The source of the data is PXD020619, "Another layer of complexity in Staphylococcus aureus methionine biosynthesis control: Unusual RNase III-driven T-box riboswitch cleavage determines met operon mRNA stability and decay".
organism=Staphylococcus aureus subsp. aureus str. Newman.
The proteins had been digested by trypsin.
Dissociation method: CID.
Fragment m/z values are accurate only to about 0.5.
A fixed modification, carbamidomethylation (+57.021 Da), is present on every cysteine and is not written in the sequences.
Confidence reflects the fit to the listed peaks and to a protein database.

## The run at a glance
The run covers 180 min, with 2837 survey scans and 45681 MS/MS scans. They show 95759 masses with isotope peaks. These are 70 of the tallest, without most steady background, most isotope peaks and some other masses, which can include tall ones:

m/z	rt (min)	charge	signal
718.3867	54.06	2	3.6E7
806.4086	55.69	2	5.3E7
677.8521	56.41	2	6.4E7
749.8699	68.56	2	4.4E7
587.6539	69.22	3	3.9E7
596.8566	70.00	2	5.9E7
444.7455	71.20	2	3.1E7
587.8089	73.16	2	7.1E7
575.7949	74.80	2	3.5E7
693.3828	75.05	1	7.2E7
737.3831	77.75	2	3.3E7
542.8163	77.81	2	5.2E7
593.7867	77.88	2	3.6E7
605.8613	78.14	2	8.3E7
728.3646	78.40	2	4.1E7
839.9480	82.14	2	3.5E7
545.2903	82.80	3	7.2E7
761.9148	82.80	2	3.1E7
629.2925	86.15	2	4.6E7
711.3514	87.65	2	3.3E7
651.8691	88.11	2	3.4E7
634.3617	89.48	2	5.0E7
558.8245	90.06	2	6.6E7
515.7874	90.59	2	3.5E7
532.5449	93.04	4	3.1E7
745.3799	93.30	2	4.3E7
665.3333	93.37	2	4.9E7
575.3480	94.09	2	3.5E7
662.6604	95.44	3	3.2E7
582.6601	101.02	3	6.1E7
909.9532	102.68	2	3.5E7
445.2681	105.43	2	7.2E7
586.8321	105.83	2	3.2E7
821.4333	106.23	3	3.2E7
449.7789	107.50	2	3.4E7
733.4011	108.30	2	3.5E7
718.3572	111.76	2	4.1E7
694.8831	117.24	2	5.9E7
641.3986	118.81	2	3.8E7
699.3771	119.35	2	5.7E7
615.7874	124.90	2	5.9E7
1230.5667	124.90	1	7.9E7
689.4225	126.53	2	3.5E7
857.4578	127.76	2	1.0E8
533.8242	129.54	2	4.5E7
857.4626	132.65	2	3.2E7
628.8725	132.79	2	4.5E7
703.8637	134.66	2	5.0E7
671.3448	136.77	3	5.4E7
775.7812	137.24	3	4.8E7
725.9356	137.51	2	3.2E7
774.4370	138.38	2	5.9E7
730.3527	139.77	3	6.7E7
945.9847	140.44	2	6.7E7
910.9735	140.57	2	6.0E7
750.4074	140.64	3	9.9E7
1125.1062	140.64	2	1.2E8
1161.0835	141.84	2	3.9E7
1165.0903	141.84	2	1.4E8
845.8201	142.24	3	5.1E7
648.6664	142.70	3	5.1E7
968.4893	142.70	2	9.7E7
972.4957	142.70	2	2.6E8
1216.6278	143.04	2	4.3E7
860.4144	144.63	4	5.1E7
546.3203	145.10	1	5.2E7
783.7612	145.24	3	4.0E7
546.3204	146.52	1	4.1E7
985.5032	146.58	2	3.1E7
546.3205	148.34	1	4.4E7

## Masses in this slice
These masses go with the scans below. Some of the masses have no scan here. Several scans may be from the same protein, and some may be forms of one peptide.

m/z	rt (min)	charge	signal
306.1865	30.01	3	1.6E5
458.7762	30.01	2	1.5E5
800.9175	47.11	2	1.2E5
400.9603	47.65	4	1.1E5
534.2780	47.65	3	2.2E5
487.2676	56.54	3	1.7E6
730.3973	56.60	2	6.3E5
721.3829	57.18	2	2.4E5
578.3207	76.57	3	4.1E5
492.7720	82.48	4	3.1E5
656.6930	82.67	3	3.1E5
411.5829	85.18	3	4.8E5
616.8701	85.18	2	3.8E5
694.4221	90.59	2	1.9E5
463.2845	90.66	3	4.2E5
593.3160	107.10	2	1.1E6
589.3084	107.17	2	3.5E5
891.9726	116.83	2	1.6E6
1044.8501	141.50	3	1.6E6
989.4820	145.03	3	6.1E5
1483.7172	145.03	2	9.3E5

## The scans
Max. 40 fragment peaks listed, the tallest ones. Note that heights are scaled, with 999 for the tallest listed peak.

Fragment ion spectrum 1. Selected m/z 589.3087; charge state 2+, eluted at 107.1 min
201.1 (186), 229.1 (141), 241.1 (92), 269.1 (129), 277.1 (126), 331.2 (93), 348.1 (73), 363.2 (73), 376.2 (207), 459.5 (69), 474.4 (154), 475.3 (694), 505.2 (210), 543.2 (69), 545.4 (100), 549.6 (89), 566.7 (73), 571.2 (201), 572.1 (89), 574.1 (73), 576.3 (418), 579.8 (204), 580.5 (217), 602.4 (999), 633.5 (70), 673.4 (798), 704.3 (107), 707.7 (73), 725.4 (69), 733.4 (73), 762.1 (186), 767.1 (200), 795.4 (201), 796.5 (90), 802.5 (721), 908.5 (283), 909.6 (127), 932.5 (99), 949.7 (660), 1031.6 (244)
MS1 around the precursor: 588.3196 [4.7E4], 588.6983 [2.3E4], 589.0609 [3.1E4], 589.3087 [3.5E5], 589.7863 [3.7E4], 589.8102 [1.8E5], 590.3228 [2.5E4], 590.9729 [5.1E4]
Peptide call: DLFEAGADIVK, probability 99%
Fragment assignments:
y4+: 474.4
y5+ +A: 545.4
y6+ +G: 602.4
y7+ +A: 673.4
y8+ +E: 802.5
y9+ +F: 949.7
y9++: 475.3
b2+ +DL: 229.1
b3+ +F: 376.2
b4+ +E: 505.2
b5+ +A: 576.3
b6+ +G: 633.5
b7+ +A: 704.3
b9+ +DI: 932.5
b10+ +V: 1031.6
a2+: 201.1
a3+: 348.1
p-H2O++: 580.5

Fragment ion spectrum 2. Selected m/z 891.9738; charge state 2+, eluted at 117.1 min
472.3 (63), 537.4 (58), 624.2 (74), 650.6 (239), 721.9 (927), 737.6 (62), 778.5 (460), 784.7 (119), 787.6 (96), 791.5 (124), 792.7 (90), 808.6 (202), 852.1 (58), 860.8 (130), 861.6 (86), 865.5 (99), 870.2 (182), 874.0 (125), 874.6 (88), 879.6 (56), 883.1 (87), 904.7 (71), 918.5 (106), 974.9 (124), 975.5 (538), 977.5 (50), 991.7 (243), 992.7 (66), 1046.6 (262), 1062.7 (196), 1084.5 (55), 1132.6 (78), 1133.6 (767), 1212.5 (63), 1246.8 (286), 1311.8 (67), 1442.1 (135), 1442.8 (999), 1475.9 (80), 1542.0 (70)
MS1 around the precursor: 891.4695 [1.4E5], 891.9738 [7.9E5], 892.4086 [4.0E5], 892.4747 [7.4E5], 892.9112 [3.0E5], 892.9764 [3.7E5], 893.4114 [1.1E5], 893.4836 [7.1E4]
Peptide call: LNIPVISAGMDTVTESK(+8.01), probability 99%
Fragment assignments:
y4+: 472.3
y7+ +DTV: 787.6
y8+ +M: 918.5
y9+ +G: 975.5
y10+ +A: 1046.6
y11+ +S: 1133.6
y12+ +I: 1246.8
y12++: 624.2
y14+ +PV: 1442.8
y14++: 721.9
y15++ +I: 778.5
b5+: 537.4
b6+ +I: 650.6
b7+ +S: 737.6
b8+ +A: 808.6
b9+ +G: 865.5
b13+: 1311.8
b15+ +TE: 1542.0
b8-NH3+: 791.5
p-H2O++: 883.1

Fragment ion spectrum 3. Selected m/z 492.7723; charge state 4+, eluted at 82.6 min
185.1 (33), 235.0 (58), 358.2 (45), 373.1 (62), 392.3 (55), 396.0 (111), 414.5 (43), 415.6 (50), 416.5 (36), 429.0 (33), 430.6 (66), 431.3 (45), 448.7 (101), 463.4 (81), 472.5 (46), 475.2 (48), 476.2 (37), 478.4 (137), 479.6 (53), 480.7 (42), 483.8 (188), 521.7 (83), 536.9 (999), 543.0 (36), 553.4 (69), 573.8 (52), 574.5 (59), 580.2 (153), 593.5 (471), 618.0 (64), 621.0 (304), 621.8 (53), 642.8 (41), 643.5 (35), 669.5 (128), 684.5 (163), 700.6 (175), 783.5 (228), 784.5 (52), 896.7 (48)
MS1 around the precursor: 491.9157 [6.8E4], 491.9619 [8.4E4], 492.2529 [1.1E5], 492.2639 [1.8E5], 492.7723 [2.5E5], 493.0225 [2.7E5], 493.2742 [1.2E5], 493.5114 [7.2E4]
Peptide call: LVEAGVDVLVIDTAHGHSK(+8.01), probability 90%
Fragment assignments:
y10++: 536.9
y11++ +L: 593.5
y11+++: 396.0
y12++ +V: 642.8
y13++ +D: 700.6
b7+: 684.5
b8+ +V: 783.5
b9+ +L: 896.7
b9++: 448.7
y9-H2O++: 478.4
y17-H2O+++: 580.2
a2+: 185.1
b8+ iso1: 784.5

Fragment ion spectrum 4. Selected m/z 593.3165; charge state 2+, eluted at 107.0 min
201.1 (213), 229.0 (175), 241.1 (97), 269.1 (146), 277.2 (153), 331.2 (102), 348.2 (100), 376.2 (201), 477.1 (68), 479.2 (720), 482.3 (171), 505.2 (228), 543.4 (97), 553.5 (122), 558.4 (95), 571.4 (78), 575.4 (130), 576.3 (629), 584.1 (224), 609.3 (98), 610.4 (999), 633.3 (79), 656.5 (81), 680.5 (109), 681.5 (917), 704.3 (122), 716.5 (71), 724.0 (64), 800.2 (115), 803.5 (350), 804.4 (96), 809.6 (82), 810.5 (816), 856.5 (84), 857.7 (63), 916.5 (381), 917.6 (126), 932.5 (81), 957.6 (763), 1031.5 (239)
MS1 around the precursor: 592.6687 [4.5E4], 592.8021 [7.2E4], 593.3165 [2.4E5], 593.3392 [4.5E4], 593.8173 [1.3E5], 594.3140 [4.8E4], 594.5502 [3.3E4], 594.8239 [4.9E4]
Compared with scan 1, the neutral mass is about 8.02 Da heavier. Shared peaks include that scan's b2+, b3+, b4+, b5+, b6+, b7+, b9+ and b10+. Shifted by that mass: that scan's y4+ to 482.3, y5+ to 553.5, y6+ to 610.4, y7+ to 681.5, y8+ to 810.5.
Peptide call: DLFEAGADIVK(+8.01), probability 99%
Fragment assignments:
y4+: 482.3
y5+ +A: 553.5
y5++: 277.2
y6+ +G: 610.4
y7+ +A: 681.5
y8+ +E: 810.5
y9+ +F: 957.6
y9++: 479.2
b2+ +DL: 229.0
b3+ +F: 376.2
b4+ +E: 505.2
b5+ +A: 576.3
b6+ +G: 633.3
b7+ +A: 704.3
b9+ +DI: 932.5
b10+ +V: 1031.5
b5-H2O+: 558.4
a2+: 201.1
a3+: 348.2
a4+: 477.1

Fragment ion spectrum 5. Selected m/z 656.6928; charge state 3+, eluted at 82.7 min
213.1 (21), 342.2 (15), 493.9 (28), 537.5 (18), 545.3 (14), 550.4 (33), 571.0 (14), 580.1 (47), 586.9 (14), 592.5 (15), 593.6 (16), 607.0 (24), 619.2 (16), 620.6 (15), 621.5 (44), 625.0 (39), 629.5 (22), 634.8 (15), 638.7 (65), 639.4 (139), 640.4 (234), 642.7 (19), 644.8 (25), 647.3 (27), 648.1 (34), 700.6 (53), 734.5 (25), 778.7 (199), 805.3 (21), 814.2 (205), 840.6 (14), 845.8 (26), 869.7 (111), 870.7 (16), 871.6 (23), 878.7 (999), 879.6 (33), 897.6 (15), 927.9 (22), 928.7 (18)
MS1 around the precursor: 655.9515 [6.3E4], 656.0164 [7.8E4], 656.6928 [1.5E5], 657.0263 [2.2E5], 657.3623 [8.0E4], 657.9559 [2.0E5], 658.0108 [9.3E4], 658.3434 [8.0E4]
Peptide call: LVEAGVDVLVIDTAHGHSK(+8.01), probability 90%
Fragment assignments:
y13++: 700.6
y15++ +GV: 778.7
y16++ +A: 814.2
y17++ +E: 878.7
y18++ +V: 927.9
b2+ +LV: 213.1
y17-H2O++: 869.7

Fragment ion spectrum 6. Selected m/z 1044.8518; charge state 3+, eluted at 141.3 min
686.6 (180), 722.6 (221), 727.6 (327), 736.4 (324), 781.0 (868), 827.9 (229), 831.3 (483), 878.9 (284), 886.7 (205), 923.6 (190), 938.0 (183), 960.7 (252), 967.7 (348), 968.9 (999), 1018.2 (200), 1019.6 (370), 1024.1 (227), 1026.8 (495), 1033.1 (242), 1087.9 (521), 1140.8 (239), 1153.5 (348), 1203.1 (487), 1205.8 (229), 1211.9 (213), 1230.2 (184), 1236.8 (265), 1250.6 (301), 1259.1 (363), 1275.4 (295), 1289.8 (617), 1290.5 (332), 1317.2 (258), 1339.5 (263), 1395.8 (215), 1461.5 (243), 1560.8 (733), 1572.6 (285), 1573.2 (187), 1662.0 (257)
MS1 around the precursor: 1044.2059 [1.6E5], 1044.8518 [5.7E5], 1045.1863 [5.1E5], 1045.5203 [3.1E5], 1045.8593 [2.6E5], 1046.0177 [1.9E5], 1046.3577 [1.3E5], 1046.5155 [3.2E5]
Peptide call: R(+10.01)SENGVISNPFFLTPEESVYEAEALMGK(+8.01), probability 90%
Fragment assignments:
y7+: 727.6
y9+ +YE: 1019.6
y11+ +SV: 1205.8
y14+ +PEE: 1560.8
y14++: 781.0
y15+ +T: 1662.0
y15++: 831.3
y20++: 1140.8
b9+: 967.7
b11+ +PF: 1211.9
b13++ +FL: 736.4
b24++: 1339.5
b25++ +L: 1395.8
b26++ +M: 1461.5
b22-H2O++: 1230.2

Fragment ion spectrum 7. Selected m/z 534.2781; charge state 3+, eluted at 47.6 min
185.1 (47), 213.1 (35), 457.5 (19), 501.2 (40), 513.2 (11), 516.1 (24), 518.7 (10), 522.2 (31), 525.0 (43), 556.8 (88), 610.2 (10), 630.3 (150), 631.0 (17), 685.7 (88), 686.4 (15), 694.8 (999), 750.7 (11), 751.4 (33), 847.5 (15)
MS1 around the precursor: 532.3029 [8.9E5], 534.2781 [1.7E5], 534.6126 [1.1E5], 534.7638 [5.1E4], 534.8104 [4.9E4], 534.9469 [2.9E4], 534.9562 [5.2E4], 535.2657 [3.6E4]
Peptide call: VIEFPNAAK(+8.01)DEHGR(+10.01), probability 90%
Fragment assignments:
y10++: 556.8
y11++ +F: 630.3
y12++ +E: 694.8
y13++ +I: 751.4
b2+ +VI: 213.1
y12-H2O++: 685.7

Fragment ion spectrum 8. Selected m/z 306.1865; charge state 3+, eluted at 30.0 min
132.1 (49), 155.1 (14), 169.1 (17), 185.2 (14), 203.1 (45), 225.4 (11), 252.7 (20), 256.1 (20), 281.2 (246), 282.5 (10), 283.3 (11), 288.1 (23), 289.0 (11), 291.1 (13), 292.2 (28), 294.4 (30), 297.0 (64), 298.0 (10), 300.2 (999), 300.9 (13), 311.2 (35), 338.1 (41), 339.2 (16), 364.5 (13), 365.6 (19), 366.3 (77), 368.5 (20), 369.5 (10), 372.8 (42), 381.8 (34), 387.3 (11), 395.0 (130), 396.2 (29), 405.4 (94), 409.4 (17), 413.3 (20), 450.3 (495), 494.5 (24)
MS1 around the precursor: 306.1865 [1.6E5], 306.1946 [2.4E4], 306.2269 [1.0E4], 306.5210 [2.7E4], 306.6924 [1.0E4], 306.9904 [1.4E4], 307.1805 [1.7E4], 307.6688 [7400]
Peptide call: QGGLGVIHK(+8.01), probability 99%
Fragment assignments:
y2+ +HK(+8.01): 292.2
y3+ +I: 405.4
y4++ +V: 252.7
y5++ +G: 281.2
y7++ +GL: 366.3
y8++ +G: 395.0
b5+: 413.3
b8++ +VIH: 381.8
p-H2O+++: 300.2

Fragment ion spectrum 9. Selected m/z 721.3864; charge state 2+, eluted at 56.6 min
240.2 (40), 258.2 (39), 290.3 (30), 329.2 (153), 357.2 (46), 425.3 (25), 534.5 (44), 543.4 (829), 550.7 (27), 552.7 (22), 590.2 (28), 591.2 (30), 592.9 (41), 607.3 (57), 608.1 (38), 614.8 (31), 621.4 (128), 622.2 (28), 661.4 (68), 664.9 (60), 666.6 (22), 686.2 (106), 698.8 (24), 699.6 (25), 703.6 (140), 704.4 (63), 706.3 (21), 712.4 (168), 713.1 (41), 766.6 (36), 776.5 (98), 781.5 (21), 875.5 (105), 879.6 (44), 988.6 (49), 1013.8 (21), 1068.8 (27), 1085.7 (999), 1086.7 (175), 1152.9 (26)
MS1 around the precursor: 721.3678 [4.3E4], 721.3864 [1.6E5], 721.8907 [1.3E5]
Peptide call: ISGVPIVDNKEDR, probability 99%
Fragment assignments:
y2+ +DR: 290.3
y5+ +NKE: 661.4
y6+ +D: 776.5
y7+ +V: 875.5
y8+ +I: 988.6
y9+ +P: 1085.7
y9++: 543.4
y10++ +V: 592.9
y11++ +G: 621.4
y12++ +S: 664.9
b3+ +ISG: 258.2
b4+ +V: 357.2
b7+ +PIV: 666.6
b8+ +D: 781.5
b11+ +NKE: 1152.9
b3-H2O+: 240.2
a4+: 329.2
p-H2O++: 712.4
y9+ iso1: 1086.7

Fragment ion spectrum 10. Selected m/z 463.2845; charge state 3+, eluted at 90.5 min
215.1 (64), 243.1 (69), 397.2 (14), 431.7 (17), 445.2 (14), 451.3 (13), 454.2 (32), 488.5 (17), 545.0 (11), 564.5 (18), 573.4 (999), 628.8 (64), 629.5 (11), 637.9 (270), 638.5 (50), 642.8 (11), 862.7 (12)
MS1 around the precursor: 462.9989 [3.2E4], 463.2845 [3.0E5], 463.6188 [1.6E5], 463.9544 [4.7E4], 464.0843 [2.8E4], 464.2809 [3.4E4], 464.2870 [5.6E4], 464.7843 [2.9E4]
Peptide call: LEGLITIK(+8.01)DIEK(+8.01), probability 99%
Fragment assignments:
y10++: 573.4
y11++ +E: 637.9
b2+ +LE: 243.1
y11-H2O++: 628.8
a2+: 215.1

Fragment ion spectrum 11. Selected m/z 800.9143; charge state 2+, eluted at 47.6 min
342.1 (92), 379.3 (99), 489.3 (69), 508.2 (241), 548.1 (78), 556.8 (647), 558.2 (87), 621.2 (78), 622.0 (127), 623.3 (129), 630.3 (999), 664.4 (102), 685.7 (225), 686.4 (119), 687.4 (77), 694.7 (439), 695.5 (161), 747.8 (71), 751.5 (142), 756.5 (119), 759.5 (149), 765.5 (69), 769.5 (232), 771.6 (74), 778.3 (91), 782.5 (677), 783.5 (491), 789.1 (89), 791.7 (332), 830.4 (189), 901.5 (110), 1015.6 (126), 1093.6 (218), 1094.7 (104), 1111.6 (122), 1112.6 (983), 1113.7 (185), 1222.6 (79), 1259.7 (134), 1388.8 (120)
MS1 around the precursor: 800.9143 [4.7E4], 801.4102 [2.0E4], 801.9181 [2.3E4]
Same neutral mass as scan 7, at another charge and at about the same time. Shared peaks include that scan's y10++, y11++, y12++ and y13++.
Peptide call: VIEFPNAAK(+8.01)DEHGR(+10.01), probability 99%
Fragment assignments:
y3+ +HGR(+10.01): 379.3
y4+ +E: 508.2
y5+ +D: 623.3
y6+ +K(+8.01): 759.5
y7+ +A: 830.4
y8+ +A: 901.5
y9+ +N: 1015.6
y10+ +P: 1112.6
y10++: 556.8
y11+ +F: 1259.7
y11++: 630.3
y12+ +E: 1388.8
y12++: 694.7
y13++ +I: 751.5
b3+ +VIE: 342.1
b4+ +F: 489.3
b7+ +PNA: 771.6
b10+ +AK(+8.01)D: 1093.6
b11+ +E: 1222.6
a5+: 558.2
p-H2O++: 791.7
b10+ iso1: 1094.7
y10+ iso1: 1113.7

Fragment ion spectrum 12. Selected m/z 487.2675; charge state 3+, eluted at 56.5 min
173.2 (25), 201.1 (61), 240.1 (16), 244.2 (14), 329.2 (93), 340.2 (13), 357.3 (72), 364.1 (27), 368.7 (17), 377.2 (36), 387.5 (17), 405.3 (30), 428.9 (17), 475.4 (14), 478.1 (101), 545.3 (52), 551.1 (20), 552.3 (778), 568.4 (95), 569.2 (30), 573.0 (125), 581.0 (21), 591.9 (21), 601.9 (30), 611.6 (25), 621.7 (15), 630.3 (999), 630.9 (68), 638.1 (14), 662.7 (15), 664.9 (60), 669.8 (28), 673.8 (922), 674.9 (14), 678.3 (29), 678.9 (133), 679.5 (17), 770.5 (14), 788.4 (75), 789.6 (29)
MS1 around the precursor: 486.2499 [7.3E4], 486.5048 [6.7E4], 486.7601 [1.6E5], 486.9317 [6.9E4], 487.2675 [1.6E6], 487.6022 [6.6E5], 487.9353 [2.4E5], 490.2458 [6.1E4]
Compared with scan 9, the neutral mass is about 18.02 Da heavier. Recurring here: that scan's b4+. Shifted by that mass, divided by the ion's charge: scan 9's y9++ to 552.3, y10++ to 601.9, y11++ to 630.3, y12++ to 673.8.
Peptide call: ISGVPIVDNK(+8.01)EDR(+10.01), probability 99%
Fragment assignments:
y9++: 552.3
y10++ +V: 601.9
y11++ +G: 630.3
y12++ +S: 673.8
b2+ +IS: 201.1
b4+ +GV: 357.3
b11++: 581.0
y12-H2O++: 664.9
a2+: 173.2
a4+: 329.2

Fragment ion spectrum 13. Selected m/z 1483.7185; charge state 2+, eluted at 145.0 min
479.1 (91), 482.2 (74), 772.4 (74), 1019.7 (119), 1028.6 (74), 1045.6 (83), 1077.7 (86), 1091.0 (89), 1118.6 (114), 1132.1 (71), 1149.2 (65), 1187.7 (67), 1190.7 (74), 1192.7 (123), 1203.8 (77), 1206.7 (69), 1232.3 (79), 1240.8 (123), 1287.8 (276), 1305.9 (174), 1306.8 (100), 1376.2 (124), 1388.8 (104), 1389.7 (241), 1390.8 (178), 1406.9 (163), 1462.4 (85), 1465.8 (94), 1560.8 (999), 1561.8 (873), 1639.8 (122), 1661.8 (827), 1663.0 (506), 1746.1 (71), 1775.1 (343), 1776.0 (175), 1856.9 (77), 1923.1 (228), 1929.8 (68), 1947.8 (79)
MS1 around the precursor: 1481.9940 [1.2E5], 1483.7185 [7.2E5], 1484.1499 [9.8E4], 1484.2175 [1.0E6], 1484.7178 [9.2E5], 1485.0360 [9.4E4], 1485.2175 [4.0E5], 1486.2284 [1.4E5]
Compared with scan 6, the neutral mass is about 166.11 Da lighter. Recurring here: scan 6's y9+, y14+ and y15+. Shifted by that mass: scan 6's b11+ to 1045.6 (b10+ here).
Peptide call: SENGVISNPFFLTPEESVYEAEALMGK(+8.01), probability 90%
Fragment assignments:
y9+: 1019.7
y10+ +V: 1118.6
y14+: 1560.8
y15+ +T: 1661.8
y16+ +L: 1775.1
y22++: 1240.8
b10+: 1045.6
b11+ +F: 1192.7
b12+ +L: 1305.9
b13+ +T: 1406.9
b18+: 1947.8
y11-H2O+: 1187.7
b10-NH3+: 1028.6
b12-H2O+: 1287.8
b13-H2O+: 1388.8
b13-NH3+: 1389.7
b18-H2O+: 1929.8
b12+ iso1: 1306.8
b13-NH3+ iso1: 1390.8
y14+ iso1: 1561.8
y15+ iso1: 1663.0
y16+ iso1: 1776.0

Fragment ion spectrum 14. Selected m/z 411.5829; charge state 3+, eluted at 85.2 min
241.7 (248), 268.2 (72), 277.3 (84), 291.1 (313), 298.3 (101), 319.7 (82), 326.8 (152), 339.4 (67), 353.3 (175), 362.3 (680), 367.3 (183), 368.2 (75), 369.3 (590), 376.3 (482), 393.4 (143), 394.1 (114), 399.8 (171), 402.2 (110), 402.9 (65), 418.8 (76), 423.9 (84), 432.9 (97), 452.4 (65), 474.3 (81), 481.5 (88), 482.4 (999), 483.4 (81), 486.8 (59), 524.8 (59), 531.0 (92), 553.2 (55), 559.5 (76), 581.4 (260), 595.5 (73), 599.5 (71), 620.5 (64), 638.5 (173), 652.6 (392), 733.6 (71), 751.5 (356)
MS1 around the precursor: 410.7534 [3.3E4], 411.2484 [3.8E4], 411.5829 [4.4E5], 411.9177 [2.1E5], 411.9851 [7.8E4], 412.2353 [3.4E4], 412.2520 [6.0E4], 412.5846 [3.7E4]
Peptide call: DGR(+10.01)LEGLITIK(+8.01), probability 99%
Fragment assignments:
y2+ +IK(+8.01): 268.2
y3+ +T: 369.3
y4+ +I: 482.4
y5+ +L: 595.5
y5++: 298.3
y6+ +G: 652.6
y6++: 326.8
y10++: 559.5
b3+ +DGR(+10.01): 339.4
b4+ +L: 452.4
b5+ +E: 581.4
b5++: 291.1
b6+ +G: 638.5
b6++: 319.7
b7+ +L: 751.5
b7++: 376.3
b8++ +I: 432.9
b6-H2O+: 620.5
b8-H2O++: 423.9
b9-H2O++: 474.3
y9++ or b10-H2O++: 531.0

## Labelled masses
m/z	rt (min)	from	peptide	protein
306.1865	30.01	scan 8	QGGLGVIHK(+8.01)	guaB
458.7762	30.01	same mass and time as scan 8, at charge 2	QGGLGVIHK(+8.01)	guaB
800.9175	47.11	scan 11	VIEFPNAAK(+8.01)DEHGR(+10.01)	guaB
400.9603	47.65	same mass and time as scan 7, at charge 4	VIEFPNAAK(+8.01)DEHGR(+10.01)	guaB
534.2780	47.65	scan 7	VIEFPNAAK(+8.01)DEHGR(+10.01)	guaB
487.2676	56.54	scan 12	ISGVPIVDNK(+8.01)EDR(+10.01)	guaB
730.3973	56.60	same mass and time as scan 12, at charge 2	ISGVPIVDNK(+8.01)EDR(+10.01)	guaB
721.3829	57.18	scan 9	ISGVPIVDNKEDR	guaB
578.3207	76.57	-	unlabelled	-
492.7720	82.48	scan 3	LVEAGVDVLVIDTAHGHSK(+8.01)	guaB
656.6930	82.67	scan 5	LVEAGVDVLVIDTAHGHSK(+8.01)	guaB
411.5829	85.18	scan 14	DGR(+10.01)LEGLITIK(+8.01)	guaB
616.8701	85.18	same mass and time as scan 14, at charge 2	DGR(+10.01)LEGLITIK(+8.01)	guaB
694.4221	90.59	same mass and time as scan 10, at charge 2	LEGLITIK(+8.01)DIEK(+8.01)	guaB
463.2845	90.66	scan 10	LEGLITIK(+8.01)DIEK(+8.01)	guaB
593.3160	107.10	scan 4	DLFEAGADIVK(+8.01)	guaB
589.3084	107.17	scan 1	DLFEAGADIVK	guaB
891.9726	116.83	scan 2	LNIPVISAGMDTVTESK(+8.01)	guaB
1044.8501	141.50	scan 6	R(+10.01)SENGVISNPFFLTPEESVYEAEALMGK(+8.01)	guaB
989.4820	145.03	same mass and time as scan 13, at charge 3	SENGVISNPFFLTPEESVYEAEALMGK(+8.01)	guaB
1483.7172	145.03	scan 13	SENGVISNPFFLTPEESVYEAEALMGK(+8.01)	guaB

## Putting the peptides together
- Scans 1, 2, 3, 4, 5, 6, 7, 8, 9, 10, 11, 12, 13 and 14: 10 peptides of Inosine-5'-monophosphate dehydrogenase (guaB, P65169). These scans cover residues 42-58, 66-74, 90-117, 120-132, 191-219, 239-257 and 288-298 of its 488 residues.